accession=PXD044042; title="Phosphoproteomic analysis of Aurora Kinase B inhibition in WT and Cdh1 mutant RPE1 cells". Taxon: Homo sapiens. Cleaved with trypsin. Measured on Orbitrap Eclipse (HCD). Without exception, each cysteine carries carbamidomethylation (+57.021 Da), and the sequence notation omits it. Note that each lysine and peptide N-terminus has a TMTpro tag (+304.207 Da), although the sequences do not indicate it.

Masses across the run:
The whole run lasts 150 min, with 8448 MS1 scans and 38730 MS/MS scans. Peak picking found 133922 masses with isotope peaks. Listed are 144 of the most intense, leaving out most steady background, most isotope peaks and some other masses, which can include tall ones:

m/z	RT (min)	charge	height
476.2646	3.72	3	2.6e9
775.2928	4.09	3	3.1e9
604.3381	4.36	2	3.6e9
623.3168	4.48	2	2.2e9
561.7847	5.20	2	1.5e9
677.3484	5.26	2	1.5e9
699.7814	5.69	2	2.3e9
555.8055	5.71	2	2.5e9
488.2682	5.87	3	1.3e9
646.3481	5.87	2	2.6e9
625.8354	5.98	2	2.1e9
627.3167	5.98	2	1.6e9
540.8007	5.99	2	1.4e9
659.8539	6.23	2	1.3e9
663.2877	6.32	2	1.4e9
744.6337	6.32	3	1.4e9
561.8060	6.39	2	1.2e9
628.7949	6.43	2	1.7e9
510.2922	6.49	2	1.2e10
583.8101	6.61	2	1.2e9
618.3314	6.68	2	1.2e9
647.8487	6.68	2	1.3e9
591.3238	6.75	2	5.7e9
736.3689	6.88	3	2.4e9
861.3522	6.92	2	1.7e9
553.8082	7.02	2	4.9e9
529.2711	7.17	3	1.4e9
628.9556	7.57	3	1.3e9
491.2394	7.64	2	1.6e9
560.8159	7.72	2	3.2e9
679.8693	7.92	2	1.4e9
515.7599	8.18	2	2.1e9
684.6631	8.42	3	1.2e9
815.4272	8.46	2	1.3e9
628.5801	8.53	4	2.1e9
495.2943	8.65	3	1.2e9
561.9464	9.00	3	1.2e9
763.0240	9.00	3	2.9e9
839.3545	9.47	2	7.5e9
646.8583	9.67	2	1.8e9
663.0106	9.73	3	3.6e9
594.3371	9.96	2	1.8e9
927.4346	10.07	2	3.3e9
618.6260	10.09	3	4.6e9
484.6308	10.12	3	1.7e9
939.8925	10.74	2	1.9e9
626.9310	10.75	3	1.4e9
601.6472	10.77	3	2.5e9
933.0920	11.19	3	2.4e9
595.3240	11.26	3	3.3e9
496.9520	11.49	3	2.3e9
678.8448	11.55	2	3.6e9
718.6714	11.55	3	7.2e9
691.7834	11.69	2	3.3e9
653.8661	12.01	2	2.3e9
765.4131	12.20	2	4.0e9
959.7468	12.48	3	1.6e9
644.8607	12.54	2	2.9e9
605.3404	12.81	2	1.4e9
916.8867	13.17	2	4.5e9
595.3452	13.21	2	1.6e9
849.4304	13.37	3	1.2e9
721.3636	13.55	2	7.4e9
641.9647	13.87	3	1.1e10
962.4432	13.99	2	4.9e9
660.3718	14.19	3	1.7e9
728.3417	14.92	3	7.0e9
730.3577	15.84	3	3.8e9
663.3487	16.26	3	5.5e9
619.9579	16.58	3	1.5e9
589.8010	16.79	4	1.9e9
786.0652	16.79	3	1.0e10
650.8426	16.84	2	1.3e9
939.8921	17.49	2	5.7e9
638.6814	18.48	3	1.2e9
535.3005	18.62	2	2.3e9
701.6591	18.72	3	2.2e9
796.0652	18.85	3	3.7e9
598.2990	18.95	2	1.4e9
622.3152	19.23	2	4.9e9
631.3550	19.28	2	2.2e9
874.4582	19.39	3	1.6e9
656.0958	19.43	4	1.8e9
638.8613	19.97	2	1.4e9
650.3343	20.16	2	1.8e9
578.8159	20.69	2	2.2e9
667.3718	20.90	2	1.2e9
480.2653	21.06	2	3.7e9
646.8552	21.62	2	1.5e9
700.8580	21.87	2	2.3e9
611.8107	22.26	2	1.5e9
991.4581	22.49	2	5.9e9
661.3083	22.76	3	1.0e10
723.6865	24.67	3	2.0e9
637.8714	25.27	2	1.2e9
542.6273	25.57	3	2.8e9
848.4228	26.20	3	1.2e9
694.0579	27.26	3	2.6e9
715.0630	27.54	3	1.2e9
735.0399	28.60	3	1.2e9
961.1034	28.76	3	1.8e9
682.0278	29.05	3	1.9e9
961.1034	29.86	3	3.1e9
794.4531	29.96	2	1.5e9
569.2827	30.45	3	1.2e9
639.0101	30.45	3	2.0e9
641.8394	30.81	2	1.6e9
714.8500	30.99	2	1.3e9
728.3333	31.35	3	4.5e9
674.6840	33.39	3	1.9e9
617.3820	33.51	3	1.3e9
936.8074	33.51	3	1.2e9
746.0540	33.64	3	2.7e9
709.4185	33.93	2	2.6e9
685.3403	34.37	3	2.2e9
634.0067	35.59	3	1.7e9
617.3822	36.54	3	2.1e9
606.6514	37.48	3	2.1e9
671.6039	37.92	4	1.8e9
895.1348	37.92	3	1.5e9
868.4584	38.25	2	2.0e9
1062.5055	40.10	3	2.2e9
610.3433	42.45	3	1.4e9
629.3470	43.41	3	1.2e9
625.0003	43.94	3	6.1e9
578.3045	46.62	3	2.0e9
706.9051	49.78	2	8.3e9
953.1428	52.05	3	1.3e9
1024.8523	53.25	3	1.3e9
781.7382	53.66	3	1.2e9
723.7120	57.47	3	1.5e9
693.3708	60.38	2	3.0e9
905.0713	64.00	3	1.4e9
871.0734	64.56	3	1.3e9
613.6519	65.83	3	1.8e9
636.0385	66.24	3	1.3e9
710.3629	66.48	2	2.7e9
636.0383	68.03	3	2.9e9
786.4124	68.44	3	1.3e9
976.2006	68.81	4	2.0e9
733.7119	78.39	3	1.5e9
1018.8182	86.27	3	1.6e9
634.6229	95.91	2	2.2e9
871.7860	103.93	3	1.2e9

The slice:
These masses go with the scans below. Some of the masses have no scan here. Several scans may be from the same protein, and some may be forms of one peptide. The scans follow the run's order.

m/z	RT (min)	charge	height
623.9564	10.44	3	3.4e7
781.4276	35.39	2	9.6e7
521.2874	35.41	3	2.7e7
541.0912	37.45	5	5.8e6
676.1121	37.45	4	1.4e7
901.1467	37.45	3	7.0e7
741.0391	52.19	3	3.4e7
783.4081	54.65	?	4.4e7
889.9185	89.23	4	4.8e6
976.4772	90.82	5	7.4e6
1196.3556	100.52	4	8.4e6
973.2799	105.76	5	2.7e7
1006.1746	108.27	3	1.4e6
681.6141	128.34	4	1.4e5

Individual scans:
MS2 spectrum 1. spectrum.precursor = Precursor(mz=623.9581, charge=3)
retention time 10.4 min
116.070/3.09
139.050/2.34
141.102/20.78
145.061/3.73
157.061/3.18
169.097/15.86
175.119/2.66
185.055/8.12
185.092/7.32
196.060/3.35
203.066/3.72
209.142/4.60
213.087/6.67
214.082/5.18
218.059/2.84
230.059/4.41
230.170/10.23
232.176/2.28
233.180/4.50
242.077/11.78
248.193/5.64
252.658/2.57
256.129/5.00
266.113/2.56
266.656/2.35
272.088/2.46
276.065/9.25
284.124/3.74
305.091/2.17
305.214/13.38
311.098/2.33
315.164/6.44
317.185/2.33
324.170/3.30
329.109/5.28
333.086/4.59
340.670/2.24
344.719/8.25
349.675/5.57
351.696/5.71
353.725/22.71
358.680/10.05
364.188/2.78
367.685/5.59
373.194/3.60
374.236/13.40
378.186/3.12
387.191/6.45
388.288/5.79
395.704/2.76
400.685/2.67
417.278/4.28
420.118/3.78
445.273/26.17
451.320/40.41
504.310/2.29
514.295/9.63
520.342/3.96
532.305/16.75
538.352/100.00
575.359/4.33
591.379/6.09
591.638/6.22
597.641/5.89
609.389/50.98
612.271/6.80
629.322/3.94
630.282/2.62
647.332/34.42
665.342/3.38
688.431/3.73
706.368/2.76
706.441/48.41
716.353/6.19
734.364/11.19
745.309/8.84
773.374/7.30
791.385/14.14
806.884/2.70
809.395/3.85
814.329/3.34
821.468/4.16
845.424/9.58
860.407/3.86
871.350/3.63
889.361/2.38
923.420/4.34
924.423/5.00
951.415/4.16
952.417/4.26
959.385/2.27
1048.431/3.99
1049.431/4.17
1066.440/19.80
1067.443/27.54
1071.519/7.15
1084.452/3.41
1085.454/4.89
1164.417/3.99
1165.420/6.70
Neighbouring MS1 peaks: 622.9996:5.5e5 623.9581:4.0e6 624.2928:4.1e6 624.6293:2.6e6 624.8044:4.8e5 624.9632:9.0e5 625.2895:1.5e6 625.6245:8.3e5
Fragment annotation:
y1 +K: 451.320
y2 +S: 538.352
y3 +A: 609.389
y4 +P: 706.441
y4++: 353.725
y5 +D: 821.468
b3 +S(+79.97)AS: 630.282
b4 +D: 745.309
b6 +SG: 889.361
b8 +CD: 1164.417
y2-H2O: 520.342
y3-H2O: 591.379
y4-H2O: 688.431
y4-H2O++: 344.719
b2-H3PO4: 445.273
b3-H3PO4: 532.305
b3-H2O: 612.271
b4-H3PO4: 647.332
b5-H3PO4: 734.364
b5-H2O: 814.329
b6-H3PO4: 791.385
b6-H2O: 871.350
b7-H3PO4: 951.415
b8-H3PO4: 1066.440
int(PA-CO): 141.102
int(SG): 145.061
int(PA): 169.097
int(SD-H2O): 185.055
int(DP-CO): 185.092
int(SD): 203.066
int(DP): 213.087
int(GC): 218.059
int(PAS): 256.129
int(CD): 276.065
int(DPA): 284.124
int(SGC): 305.091
int(GCD): 333.086
int(DSGC): 420.118
tag ion: 305.214
b7-H3PO4 isotope: 952.417
Suggested sequence: S(+79.97)ASDSGCDPASK (99%)
Source protein: Lysine-specific demethylase 3B (KDM3B, Q7LBC6)

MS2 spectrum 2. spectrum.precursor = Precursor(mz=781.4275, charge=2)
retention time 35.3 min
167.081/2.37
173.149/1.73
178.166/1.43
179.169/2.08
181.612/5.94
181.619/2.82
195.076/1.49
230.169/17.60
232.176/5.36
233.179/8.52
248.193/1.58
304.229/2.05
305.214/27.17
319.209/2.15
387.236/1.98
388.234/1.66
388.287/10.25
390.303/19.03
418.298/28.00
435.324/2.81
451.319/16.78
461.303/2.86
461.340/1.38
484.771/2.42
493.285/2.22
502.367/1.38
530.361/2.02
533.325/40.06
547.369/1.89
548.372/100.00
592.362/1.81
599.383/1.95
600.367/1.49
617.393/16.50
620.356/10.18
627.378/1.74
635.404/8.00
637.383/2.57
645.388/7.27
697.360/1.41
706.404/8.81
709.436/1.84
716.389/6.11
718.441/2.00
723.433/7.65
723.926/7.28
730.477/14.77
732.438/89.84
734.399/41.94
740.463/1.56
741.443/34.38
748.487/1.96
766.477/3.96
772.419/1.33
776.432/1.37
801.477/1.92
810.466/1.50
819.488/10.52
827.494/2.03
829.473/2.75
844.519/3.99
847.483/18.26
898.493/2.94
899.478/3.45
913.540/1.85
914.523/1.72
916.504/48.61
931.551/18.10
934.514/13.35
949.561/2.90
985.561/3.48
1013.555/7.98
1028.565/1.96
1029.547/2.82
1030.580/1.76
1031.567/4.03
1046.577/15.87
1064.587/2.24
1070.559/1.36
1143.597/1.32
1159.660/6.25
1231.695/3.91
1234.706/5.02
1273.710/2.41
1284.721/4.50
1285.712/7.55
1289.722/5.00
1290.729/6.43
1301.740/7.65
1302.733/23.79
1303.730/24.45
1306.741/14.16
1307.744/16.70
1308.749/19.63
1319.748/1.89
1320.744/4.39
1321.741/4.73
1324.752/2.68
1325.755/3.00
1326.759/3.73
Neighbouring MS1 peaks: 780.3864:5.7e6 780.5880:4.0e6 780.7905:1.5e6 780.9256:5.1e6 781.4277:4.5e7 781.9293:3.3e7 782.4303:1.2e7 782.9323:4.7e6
Fragment annotation:
y1 +K: 451.319
y2 +P: 548.372
b1 +I: 418.298
b2 +D: 533.325
b3 +S: 620.356
b4 +N: 734.399
b5 +I: 847.483
y2-H2O: 530.361
y3-H3PO4: 617.393
y3-H2O: 697.360
y4-H3PO4: 730.477
y5-H3PO4: 844.519
y6-H3PO4: 931.551
y7-H3PO4: 1046.577
b4-H2O: 716.389
b5-H2O: 829.473
b6-H3PO4: 916.504
b7-H3PO4: 1013.555
a1: 390.303
a3: 592.362
a4: 706.404
a5: 819.488
prec-H3PO4++: 732.438
prec-H2O++: 772.419
tag ion: 305.214
Suggested sequence: IDSNIS(+79.97)PK (99%)
Source protein: ESF1 homolog (ESF1, Q9H501)

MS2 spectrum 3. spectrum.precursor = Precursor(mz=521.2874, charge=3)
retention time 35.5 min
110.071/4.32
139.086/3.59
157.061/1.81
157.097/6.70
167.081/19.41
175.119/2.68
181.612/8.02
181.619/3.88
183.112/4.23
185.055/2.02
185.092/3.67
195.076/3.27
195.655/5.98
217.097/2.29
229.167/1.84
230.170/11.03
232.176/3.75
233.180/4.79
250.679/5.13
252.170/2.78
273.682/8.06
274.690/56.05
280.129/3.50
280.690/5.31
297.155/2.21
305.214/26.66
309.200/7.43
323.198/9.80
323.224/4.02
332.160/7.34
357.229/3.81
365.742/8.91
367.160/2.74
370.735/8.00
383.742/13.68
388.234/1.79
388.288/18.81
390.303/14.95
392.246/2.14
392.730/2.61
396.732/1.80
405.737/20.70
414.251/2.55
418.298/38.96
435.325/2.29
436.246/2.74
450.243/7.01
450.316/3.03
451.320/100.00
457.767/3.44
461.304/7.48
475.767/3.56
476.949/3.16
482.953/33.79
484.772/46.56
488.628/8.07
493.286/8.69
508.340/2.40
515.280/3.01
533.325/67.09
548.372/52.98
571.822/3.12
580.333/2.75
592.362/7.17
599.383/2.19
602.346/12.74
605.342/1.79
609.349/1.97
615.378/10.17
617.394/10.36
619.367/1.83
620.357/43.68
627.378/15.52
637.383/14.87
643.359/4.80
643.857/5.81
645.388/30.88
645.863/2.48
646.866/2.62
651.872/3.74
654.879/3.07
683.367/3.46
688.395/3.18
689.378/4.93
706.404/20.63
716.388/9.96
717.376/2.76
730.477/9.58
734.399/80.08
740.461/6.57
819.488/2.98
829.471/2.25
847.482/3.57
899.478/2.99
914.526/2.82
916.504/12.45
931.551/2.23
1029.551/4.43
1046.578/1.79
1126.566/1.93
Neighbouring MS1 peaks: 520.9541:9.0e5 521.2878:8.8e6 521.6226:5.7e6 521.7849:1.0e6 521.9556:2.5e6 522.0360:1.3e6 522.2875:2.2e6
Same neutral mass as scan 2, in a different charge state and at about the same time. Shared peaks include that scan's b1, b2, b3, b4, b5, y1 and y2.
Fragment annotation:
y1 +K: 451.320
y2 +P: 548.372
y2++: 274.690
b1 +I: 418.298
b2 +D: 533.325
b3 +S: 620.357
b4 +N: 734.399
b5 +I: 847.482
y3-H3PO4: 617.394
y3-H3PO4++: 309.200
y4-H3PO4: 730.477
y4-H3PO4++: 365.742
y6-H3PO4: 931.551
y7-H3PO4: 1046.578
b3-H2O: 602.346
b4-H2O: 716.388
b4-NH3: 717.376
b5-H2O: 829.471
b6-H3PO4: 916.504
a1: 390.303
a3: 592.362
a4: 706.404
a5: 819.488
prec-H3PO4+++: 488.628
prec-H2O+++: 515.280
tag ion: 305.214
Suggested sequence: IDSNIS(+79.97)PK (99%)
Source protein: ESF1 homolog (ESF1, Q9H501)

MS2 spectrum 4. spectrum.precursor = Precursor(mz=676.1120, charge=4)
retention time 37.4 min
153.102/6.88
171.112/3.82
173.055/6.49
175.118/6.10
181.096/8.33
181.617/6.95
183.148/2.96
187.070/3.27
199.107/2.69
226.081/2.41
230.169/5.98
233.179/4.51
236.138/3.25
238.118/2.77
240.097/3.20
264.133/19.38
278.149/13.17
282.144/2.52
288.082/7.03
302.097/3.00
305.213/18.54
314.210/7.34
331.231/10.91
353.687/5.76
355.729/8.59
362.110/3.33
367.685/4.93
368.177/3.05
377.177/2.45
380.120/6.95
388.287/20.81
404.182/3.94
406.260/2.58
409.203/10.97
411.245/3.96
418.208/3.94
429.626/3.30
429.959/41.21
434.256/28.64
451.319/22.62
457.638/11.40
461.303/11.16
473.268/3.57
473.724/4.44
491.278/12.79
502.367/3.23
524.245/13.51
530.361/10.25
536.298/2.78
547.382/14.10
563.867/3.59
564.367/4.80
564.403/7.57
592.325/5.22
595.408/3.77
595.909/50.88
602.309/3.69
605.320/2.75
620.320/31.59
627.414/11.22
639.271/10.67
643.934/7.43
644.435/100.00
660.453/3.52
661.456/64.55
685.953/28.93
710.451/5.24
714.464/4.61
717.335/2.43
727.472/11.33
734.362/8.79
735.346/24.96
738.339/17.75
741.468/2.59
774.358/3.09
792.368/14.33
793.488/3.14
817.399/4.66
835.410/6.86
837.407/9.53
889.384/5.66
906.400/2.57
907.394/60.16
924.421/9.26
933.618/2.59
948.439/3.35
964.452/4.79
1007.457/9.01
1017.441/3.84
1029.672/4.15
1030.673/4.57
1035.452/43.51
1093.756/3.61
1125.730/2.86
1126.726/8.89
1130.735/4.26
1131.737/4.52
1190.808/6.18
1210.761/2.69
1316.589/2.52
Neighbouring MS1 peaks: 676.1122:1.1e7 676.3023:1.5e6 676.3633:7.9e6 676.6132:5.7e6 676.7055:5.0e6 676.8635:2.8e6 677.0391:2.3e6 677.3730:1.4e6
Fragment annotation:
y1 +K: 451.319
y2 +L: 564.403
y3 +P: 661.456
y3++: 331.231
y4 +K: 1093.756
y4++: 547.382
y5 +P: 1190.808
y5++: 595.909
y6++ +P: 644.435
y6+++: 429.959
b1 +E: 434.256
b2 +G: 491.278
b3 +E: 620.320
b4 +D: 735.346
b5 +G: 792.368
b6 +D: 907.394
b7 +Q: 1035.452
y7-H3PO4++: 685.953
b2-H2O: 473.268
b3-H2O: 602.309
b4-H2O: 717.335
b5-H2O: 774.358
b6-H2O: 889.384
b7-H2O: 1017.441
b10-H3PO4: 1316.589
a1: 406.260
a3: 592.325
a7: 1007.457
int(PT-CO): 171.112
int(DG): 173.055
int(PT-H2O): 181.096
int(GE): 187.070
int(PT): 199.107
int(DGD): 288.082
int(GED): 302.097
int(PTT(+79.97)-H2O): 362.110
int(PTT(+79.97)): 380.120
int(PK-CO): 502.367
int(PK): 530.361
int(PPK): 627.414
tag ion: 305.213
Suggested sequence: EGEDGDQPTT(+79.97)PPKPLK (95%)
Source protein: DNA ligase 1 (LIG1, P18858)

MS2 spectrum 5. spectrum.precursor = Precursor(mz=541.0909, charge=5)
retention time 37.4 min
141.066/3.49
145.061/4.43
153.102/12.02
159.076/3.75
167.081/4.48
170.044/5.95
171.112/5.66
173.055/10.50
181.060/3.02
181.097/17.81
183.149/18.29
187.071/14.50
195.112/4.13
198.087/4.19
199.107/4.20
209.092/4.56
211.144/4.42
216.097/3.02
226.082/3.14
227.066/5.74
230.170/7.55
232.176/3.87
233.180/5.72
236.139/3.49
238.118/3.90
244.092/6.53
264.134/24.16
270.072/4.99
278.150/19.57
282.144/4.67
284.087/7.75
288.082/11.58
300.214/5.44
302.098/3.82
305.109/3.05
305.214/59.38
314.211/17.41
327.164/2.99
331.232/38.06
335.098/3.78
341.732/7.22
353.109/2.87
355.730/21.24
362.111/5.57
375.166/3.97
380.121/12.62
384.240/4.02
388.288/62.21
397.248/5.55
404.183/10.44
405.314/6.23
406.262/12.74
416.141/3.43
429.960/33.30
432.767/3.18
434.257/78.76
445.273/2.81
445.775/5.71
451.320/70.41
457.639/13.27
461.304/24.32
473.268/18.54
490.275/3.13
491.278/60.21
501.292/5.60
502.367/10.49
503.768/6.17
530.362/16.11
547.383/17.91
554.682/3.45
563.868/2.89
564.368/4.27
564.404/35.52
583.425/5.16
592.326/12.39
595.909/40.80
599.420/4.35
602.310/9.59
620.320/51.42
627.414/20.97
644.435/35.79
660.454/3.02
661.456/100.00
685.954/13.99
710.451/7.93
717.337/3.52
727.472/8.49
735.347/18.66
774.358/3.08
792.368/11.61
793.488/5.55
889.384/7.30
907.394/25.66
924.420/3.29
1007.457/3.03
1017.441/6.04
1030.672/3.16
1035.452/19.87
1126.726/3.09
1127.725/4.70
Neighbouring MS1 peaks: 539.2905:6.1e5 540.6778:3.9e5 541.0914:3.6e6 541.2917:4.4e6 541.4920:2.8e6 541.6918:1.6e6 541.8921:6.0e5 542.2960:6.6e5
Same neutral mass as scan 4, at another charge and at about the same time. Shared peaks include scan 4's y1, y2, y3, y3++, y4++, y5++, y6++ and y6+++.
Fragment annotation:
y1 +K: 451.320
y2 +L: 564.404
y3 +P: 661.456
y3++: 331.232
y4++ +K: 547.383
y5++ +P: 595.909
y6++ +P: 644.435
y6+++: 429.960
b1 +E: 434.257
b2 +G: 491.278
b3 +E: 620.320
b4 +D: 735.347
b5 +G: 792.368
b6 +D: 907.394
b7 +Q: 1035.452
y7-H3PO4++: 685.954
b2-H2O: 473.268
b3-H2O: 602.310
b4-H2O: 717.337
b5-H2O: 774.358
b6-H2O: 889.384
b7-H2O: 1017.441
a1: 406.262
a3: 592.326
a7: 1007.457
int(DG-CO): 145.061
int(GE-CO): 159.076
int(PT-CO): 171.112
int(DG): 173.055
int(PT-H2O): 181.097
int(PL-CO): 183.149
int(GE): 187.071
int(PP): 195.112
int(PT): 199.107
int(PL): 211.144
int(DQ-CO): 216.097
int(DQ): 244.092
int(GED-H2O): 284.087
int(DGD): 288.082
int(GED): 302.098
int(QPT): 327.164
int(PTT(+79.97)-H2O): 362.111
int(PTT(+79.97)): 380.121
int(DGDQ): 416.141
int(PK-CO): 502.367
int(PK): 530.362
int(PPK): 627.414
tag ion: 305.214
Suggested sequence: EGEDGDQPTT(+79.97)PPKPLK (95%)
Source protein: DNA ligase 1 (LIG1, P18858)

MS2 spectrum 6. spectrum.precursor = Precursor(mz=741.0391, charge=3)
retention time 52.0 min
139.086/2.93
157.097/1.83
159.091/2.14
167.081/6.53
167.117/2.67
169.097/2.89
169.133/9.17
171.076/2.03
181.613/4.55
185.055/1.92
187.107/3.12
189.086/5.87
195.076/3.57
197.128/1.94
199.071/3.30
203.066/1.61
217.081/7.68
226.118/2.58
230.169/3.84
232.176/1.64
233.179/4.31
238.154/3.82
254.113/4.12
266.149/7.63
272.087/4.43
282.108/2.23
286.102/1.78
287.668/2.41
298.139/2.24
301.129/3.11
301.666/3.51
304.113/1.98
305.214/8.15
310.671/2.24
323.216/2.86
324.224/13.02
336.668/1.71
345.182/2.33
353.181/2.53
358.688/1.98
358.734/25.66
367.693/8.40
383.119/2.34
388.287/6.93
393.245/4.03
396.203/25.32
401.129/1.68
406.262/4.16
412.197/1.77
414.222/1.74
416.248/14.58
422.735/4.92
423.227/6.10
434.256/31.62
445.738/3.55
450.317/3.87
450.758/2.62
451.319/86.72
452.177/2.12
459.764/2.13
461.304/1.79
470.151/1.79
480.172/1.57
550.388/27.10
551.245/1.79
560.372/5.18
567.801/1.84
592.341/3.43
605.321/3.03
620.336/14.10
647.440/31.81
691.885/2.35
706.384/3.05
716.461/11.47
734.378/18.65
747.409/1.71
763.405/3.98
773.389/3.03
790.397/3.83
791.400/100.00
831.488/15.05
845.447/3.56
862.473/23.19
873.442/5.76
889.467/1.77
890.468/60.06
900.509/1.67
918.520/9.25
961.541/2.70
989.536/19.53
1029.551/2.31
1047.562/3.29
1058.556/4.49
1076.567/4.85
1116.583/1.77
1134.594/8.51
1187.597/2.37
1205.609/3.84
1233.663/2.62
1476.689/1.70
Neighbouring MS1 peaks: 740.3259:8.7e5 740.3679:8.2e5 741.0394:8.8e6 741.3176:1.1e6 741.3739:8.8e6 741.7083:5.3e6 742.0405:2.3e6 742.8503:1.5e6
Fragment annotation:
y1 +K: 451.319
y2 +V: 550.388
y3 +P: 647.440
y3++: 324.224
b1 +E: 434.256
b2 +W: 620.336
b3 +N: 734.378
b4 +G: 791.400
b5 +V: 890.468
b6 +V: 989.536
b7 +S: 1076.567
b8 +E: 1205.609
y4-H3PO4: 716.461
y4-H3PO4++: 358.734
y5-H3PO4: 831.488
y5-H3PO4++: 416.248
y6-H3PO4: 918.520
y6-H3PO4++: 459.764
y7-H3PO4: 1047.562
y8-H3PO4: 1134.594
y8-H3PO4++: 567.801
y9-H3PO4: 1233.663
y13-H3PO4++: 845.447
b4-H2O: 773.389
b5-NH3: 873.442
b7-H2O: 1058.556
b8-H2O: 1187.597
b11-H3PO4: 1476.689
a1: 406.262
a2: 592.341
a3: 706.384
a4: 763.405
a5: 862.473
a6: 961.541
int(GV): 157.097
int(VS-H2O): 169.097
int(PV-CO): 169.133
int(SD-H2O): 185.055
int(VS): 187.107
int(SE-CO): 189.086
int(PV): 197.128
int(SE-H2O): 199.071
int(SD): 203.066
int(SE): 217.081
int(SES-H2O): 286.102
int(WN): 301.129
int(SES): 304.113
Imm-W: 159.091
tag ion: 305.214
Suggested sequence: EWNGVVSESDS(+79.97)PVK (99%)
Source protein: DNA ligase 1 (LIG1, P18858)

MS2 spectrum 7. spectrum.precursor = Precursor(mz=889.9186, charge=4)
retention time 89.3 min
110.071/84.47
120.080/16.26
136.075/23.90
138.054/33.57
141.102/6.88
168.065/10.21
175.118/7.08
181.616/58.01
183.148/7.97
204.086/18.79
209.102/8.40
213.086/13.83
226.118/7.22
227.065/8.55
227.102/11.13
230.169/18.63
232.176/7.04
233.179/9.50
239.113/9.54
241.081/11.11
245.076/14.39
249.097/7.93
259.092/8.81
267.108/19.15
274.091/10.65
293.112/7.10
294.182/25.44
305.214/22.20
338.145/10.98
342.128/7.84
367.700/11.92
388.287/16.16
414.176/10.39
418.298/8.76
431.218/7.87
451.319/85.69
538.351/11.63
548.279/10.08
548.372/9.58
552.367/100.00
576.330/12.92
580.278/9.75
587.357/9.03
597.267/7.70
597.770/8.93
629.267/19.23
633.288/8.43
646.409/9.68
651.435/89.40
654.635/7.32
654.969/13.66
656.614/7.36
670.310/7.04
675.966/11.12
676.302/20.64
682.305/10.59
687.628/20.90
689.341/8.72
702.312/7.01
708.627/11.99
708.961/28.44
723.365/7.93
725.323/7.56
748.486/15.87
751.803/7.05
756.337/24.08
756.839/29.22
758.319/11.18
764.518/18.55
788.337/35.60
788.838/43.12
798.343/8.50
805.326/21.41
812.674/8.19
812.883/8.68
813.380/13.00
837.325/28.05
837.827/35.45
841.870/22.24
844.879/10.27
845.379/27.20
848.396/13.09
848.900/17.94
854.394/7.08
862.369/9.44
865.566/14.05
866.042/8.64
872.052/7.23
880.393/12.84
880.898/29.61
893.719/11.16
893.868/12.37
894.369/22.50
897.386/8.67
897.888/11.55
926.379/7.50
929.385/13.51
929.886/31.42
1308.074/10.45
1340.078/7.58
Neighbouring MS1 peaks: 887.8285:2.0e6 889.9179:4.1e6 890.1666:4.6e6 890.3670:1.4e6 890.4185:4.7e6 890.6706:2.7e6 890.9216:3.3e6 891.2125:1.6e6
Fragment annotation:
y1 +K: 451.319
y2 +T: 552.367
y3 +V: 651.435
y4 +I: 764.518
y5 +T: 865.566
b7++: 629.267
b11++: 837.325
b12++ +L: 893.868
b13++ +A: 929.385
b15+++ +HE: 708.627
b3-H3PO4: 587.357
b3-H3PO4++: 294.182
b4-H3PO4++: 367.700
b7-H3PO4++: 580.278
b9-H3PO4++: 702.312
b11-H3PO4++: 788.337
b12-H3PO4++: 844.879
b13-H3PO4++: 880.393
int(AHE): 338.145
int(HEF): 414.176
Imm-H: 110.071
Imm-F: 120.080
Imm-Y: 136.075
tag ion: 305.214
b15+++ isotope: 708.961
b11-H3PO4++ isotope: 788.838
b11++ isotope: 837.827
b12++ isotope: 894.369
Suggested sequence: RGS(+79.97)M(+15.99)FYDEDGDLAHEFYEETIVTK (99%)
Source protein: Tumor suppressor candidate 2 (TUSC2, O75896)

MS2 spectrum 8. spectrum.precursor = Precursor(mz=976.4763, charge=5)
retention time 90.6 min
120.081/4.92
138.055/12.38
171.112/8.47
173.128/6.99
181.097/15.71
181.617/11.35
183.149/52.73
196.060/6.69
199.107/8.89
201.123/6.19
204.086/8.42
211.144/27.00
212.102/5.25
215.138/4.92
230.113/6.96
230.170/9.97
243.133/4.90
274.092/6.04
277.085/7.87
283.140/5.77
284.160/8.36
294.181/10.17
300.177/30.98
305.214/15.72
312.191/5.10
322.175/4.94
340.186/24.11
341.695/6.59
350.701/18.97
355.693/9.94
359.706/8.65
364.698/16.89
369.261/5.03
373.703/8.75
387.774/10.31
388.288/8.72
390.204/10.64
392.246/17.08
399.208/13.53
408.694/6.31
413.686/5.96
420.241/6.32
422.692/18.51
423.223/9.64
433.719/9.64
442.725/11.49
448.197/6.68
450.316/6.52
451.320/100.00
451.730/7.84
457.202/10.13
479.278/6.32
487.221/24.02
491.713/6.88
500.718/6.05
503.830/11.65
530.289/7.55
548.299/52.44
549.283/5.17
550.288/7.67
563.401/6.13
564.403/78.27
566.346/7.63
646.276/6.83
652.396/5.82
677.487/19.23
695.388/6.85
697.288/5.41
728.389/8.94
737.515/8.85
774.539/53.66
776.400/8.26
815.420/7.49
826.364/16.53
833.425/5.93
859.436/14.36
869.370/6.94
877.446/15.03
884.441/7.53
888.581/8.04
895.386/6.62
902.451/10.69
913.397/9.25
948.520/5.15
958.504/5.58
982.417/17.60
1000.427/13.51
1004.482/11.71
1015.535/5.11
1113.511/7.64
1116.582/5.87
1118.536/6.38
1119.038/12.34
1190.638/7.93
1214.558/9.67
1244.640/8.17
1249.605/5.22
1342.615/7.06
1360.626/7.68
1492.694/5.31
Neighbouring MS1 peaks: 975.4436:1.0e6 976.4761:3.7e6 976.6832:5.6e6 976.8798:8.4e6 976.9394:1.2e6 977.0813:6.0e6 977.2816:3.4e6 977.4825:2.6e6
Fragment annotation:
y1 +K: 451.320
y2 +L: 564.403
y3 +L: 677.487
y4 +P: 774.539
y4++: 387.774
y5 +N: 888.581
y19++: 1190.638
b1 +S: 392.246
b2 +S: 479.278
b3 +S(+79.97): 646.276
b3-H3PO4: 548.299
b5-H2O: 826.364
b6-H3PO4: 913.397
b7-H3PO4: 1000.427
b8-H3PO4: 1113.511
b9-H3PO4: 1214.558
b10-H3PO4: 1342.615
int(GPG): 212.102
int(PGQ): 283.140
int(PTL-H2O): 294.181
int(PTL): 312.191
int(PIE-H2O): 322.175
int(PIE): 340.186
int(PIEM(+15.99)): 487.221
tag ion: 305.214
Suggested sequence: SSS(+79.97)PTS(+79.97)SLTQPIEM(+15.99)PTLSSSPTEERPTVGPGQQDNPLLK (45%) or SSS(+79.97)PTSS(+79.97)LTQPIEM(+15.99)PTLSSSPTEERPTVGPGQQDNPLLK (25%) or SSS(+79.97)PT(+79.97)SSLTQPIEM(+15.99)PTLSSSPTEERPTVGPGQQDNPLLK (15%)
Localization is not certain.
Source protein: Lysine-specific demethylase 3B (KDM3B, Q7LBC6)

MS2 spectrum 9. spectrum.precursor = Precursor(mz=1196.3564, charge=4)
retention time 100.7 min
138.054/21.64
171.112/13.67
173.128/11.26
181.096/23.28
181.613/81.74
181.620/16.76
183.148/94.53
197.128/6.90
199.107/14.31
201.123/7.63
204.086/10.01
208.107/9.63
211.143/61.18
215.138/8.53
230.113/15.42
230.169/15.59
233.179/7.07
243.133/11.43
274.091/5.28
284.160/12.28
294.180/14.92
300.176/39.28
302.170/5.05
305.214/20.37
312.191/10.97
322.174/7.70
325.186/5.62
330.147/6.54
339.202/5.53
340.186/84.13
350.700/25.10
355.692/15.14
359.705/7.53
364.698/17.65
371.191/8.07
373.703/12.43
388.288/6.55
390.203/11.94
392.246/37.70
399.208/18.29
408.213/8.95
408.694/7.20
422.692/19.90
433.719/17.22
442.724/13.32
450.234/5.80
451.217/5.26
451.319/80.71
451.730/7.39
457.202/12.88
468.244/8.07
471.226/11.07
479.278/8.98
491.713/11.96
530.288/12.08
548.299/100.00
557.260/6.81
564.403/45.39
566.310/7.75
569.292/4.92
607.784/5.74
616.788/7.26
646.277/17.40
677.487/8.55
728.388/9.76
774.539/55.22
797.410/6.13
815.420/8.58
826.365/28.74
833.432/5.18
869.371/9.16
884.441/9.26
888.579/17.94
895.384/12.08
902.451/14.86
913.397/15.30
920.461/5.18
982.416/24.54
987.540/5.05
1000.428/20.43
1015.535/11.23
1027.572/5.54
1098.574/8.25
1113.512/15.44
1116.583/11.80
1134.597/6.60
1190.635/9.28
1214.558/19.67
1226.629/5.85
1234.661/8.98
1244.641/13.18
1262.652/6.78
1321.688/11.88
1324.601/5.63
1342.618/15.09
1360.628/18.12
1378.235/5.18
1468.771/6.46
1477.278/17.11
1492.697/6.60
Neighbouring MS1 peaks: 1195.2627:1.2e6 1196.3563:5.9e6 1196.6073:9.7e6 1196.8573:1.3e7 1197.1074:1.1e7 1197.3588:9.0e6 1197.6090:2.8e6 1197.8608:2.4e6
Fragment annotation:
y1 +K: 451.319
y2 +L: 564.403
y3 +L: 677.487
y4 +P: 774.539
y5 +N: 888.579
y19++: 1190.635
b1 +S: 392.246
b2 +S: 479.278
b3 +S(+79.97): 646.277
b10: 1360.628
b3-H3PO4: 548.299
b5-H2O: 826.365
b6-H3PO4: 833.432
b6-H2O: 913.397
b7-H3PO4: 920.461
b7-H2O: 1000.428
b8-H2O: 1113.512
b9-H3PO4: 1134.597
b9-H2O: 1214.558
b10-H3PO4: 1262.652
b10-H2O: 1342.618
int(SLT-H2O): 284.160
int(PTL-H2O): 294.180
int(SLT): 302.170
int(PTL): 312.191
int(PIE-H2O): 322.174
int(NPL): 325.186
int(MPT): 330.147
int(QPI): 339.202
int(PIE): 340.186
int(QPIE): 468.244
int(PIEM): 471.226
tag ion: 305.214
Suggested sequence: SSS(+79.97)PTSSLTQPIEMPTLSSSPTEERPTVGPGQQDNPLLK (85%)
Source protein: Lysine-specific demethylase 3B (KDM3B, Q7LBC6)

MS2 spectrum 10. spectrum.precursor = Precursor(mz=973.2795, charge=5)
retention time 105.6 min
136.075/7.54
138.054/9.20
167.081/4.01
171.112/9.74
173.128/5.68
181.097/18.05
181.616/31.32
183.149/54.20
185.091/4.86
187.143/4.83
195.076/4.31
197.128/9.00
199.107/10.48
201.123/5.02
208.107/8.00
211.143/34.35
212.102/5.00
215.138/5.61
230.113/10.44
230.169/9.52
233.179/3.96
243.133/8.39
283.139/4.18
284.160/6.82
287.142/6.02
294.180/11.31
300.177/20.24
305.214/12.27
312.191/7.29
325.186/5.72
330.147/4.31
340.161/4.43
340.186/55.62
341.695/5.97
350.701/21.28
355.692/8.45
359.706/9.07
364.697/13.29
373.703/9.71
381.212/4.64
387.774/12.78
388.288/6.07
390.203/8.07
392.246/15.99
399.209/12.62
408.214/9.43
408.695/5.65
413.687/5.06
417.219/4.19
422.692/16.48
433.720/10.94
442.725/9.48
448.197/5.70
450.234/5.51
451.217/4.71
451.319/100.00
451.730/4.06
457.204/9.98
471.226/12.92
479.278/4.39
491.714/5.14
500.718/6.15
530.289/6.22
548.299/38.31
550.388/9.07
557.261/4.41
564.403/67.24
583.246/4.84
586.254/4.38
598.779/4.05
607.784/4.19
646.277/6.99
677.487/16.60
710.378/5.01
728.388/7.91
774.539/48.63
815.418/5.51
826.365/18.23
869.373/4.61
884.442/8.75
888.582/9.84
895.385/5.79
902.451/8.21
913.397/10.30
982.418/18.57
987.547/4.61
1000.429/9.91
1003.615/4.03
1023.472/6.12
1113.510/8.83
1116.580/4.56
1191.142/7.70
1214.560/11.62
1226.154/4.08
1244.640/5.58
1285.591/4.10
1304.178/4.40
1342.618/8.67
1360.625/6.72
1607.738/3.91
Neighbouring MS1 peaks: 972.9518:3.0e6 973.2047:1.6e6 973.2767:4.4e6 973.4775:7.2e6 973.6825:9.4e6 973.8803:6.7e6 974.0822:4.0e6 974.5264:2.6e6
Fragment annotation:
y1 +K: 451.319
y2 +L: 564.403
y3 +L: 677.487
y4 +P: 774.539
y4++: 387.774
y5 +N: 888.582
y6 +D: 1003.615
b1 +S: 392.246
b2 +S: 479.278
b3 +S(+79.97): 646.277
b3-H3PO4: 548.299
b5-H2O: 826.365
b6-H3PO4: 913.397
b7-H3PO4: 1000.429
b8-H3PO4: 1113.510
b9-H3PO4: 1214.560
b10-H3PO4: 1342.618
int(GPG): 212.102
int(PGQ): 283.139
int(PTL-H2O): 294.180
int(PTL): 312.191
int(NPL): 325.186
int(MPT): 330.147
int(GPGQ): 340.161
int(PIE): 340.186
int(PIEM): 471.226
tag ion: 305.214
Suggested sequence: SSS(+79.97)PTS(+79.97)SLTQPIEMPTLSSSPTEERPTVGPGQQDNPLLK (40%) or SSS(+79.97)PTSS(+79.97)LTQPIEMPTLSSSPTEERPTVGPGQQDNPLLK (35%) or SSS(+79.97)PT(+79.97)SSLTQPIEMPTLSSSPTEERPTVGPGQQDNPLLK (10%)
Localization is not certain.
Source protein: Lysine-specific demethylase 3B (KDM3B, Q7LBC6)

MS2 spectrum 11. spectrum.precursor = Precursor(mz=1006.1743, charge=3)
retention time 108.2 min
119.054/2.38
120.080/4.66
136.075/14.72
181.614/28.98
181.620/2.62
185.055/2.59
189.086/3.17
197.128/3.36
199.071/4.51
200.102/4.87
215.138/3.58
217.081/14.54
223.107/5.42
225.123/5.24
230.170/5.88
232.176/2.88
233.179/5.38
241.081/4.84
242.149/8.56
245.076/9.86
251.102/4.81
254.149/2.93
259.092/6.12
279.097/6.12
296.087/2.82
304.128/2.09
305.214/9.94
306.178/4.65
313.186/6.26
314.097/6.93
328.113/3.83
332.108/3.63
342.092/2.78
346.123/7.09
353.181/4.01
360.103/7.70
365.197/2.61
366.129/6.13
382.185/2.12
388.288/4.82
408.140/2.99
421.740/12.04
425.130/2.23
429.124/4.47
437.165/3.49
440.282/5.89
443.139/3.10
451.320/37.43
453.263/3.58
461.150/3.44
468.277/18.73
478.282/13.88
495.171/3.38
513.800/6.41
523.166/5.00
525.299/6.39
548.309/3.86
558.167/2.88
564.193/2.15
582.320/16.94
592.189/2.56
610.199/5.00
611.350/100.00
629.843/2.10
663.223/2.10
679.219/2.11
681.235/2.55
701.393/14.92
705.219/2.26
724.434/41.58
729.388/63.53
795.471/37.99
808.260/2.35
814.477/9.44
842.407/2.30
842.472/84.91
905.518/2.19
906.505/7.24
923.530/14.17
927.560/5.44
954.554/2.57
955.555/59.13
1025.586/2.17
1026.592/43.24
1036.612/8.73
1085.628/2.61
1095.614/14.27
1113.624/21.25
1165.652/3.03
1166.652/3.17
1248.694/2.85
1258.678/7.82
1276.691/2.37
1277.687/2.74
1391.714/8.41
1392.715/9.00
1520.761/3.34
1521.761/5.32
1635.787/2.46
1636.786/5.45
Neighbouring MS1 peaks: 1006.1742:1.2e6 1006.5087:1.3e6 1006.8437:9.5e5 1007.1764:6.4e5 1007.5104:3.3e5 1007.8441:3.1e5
Fragment annotation:
y1 +K: 451.320
y2 +C: 611.350
y2++: 306.178
y3 +I: 724.434
y4 +A: 795.471
y5 +Q: 923.530
y6 +L: 1036.612
y7 +E: 1165.652
b1 +Y: 468.277
b2 +G: 525.299
b3 +G: 582.320
b4 +F: 729.388
b5 +L: 842.472
b6 +L: 955.555
b7 +A: 1026.592
b8 +S: 1113.624
b9 +Y: 1276.691
b10 +D: 1391.714
b11 +E: 1520.761
b12 +D: 1635.787
y5-NH3: 906.505
b8-H2O: 1095.614
b9-H2O: 1258.678
a1: 440.282
a4: 701.393
a5: 814.477
a6: 927.560
a8: 1085.628
a9: 1248.694
int(SE-CO): 189.086
int(SE-H2O): 199.071
int(QA): 200.102
int(SE): 217.081
int(SY-CO): 223.107
int(EE-H2O): 241.081
int(LQ): 242.149
int(DE): 245.076
int(SY): 251.102
int(EE): 259.092
int(YD): 279.097
int(LQA): 313.186
int(EDS-H2O): 314.097
int(SEE-H2O): 328.113
int(EDS): 332.108
int(DED-H2O): 342.092
int(SEE): 346.123
int(DED): 360.103
int(SYD): 366.129
int(YDE): 408.140
int(ASYD): 437.165
int(EDSE): 461.150
int(SYDE): 495.171
int(YDED): 523.166
Imm-F: 120.080
Imm-Y: 136.075
tag ion: 305.214
y7 isotope: 1166.652
b9 isotope: 1277.687
b10 isotope: 1392.715
b11 isotope: 1521.761
Suggested sequence: YGGFLLASYDEDSEELQAICK (99%)
Source protein: DNA ligase 1 (LIG1, P18858)

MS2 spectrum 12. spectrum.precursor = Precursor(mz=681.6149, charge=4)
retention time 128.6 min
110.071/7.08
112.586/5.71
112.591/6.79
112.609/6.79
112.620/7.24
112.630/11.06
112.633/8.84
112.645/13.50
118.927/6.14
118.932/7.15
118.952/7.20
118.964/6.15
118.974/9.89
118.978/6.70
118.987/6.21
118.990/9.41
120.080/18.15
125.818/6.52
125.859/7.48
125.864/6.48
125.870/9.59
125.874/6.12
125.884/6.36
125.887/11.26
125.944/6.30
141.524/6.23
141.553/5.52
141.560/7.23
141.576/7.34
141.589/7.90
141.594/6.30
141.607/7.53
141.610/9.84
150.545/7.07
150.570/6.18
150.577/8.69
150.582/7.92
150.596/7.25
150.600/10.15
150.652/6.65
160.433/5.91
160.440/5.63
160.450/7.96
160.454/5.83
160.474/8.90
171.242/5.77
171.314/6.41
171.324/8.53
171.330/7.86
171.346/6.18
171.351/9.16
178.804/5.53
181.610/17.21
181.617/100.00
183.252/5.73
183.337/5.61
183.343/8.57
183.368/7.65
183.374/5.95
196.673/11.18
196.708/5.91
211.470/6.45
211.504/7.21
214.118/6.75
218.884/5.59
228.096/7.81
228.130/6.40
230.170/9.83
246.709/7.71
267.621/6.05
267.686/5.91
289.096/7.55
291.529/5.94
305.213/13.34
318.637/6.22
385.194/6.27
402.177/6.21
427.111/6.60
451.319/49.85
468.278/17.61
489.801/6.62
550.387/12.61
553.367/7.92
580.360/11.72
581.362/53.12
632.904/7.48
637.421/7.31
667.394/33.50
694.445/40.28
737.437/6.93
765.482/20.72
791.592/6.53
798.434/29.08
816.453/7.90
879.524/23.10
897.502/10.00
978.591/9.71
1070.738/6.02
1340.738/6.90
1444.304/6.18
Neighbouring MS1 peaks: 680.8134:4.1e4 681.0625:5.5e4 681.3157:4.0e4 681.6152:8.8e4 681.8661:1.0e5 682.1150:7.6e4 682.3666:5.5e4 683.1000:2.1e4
Fragment annotation:
y1 +K: 451.319
y2 +E: 580.360
y3 +S: 667.394
y4 +M: 798.434
y5 +V: 897.502
b1 +Y: 468.278
b2 +I: 581.362
b3 +L: 694.445
b4 +A: 765.482
b5 +N: 879.524
b6 +V: 978.591
a2: 553.367
int(CQL): 402.177
Imm-F: 120.080
tag ion: 305.213
Suggested sequence: YILANVGDQFCQLVMSEK (99%)
Source protein: Lysine-specific demethylase 3B (KDM3B, Q7LBC6)

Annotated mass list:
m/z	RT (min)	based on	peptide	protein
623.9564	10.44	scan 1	S(+79.97)ASDSGCDPASK	KDM3B
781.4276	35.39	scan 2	IDSNIS(+79.97)PK	ESF1
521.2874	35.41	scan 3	IDSNIS(+79.97)PK	ESF1
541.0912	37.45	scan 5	EGEDGDQPTT(+79.97)PPKPLK	LIG1
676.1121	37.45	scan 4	EGEDGDQPTT(+79.97)PPKPLK	LIG1
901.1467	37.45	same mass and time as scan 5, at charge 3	EGEDGDQPTT(+79.97)PPKPLK	LIG1
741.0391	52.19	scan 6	EWNGVVSESDS(+79.97)PVK	LIG1
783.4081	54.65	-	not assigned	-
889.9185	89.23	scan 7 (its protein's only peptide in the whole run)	RGS(+79.97)M(+15.99)FYDEDGDLAHEFYEETIVTK	TUSC2 (rests on one peptide)
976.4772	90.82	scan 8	SSS(+79.97)PTS(+79.97)SLTQPIEM(+15.99)PTLSSSPTEERPTVGPGQQDNPLLK (site uncertain)	KDM3B
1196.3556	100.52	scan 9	SSS(+79.97)PTSSLTQPIEMPTLSSSPTEERPTVGPGQQDNPLLK	KDM3B
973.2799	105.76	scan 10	SSS(+79.97)PTS(+79.97)SLTQPIEMPTLSSSPTEERPTVGPGQQDNPLLK (site uncertain)	KDM3B
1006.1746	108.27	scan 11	YGGFLLASYDEDSEELQAICK	LIG1
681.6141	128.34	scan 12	YILANVGDQFCQLVMSEK	KDM3B

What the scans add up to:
- Scans 1, 8, 9, 10 and 12: 3 peptides of Lysine-specific demethylase 3B (KDM3B, Q7LBC6). These scans cover residues 289-300, 725-763 and 989-1006 of its 1761 residues.
- Scans 4, 5, 6 and 11: 3 peptides of DNA ligase 1 (LIG1, P18858). These scans cover residues 41-54, 174-189 and 775-795 of its 919 residues.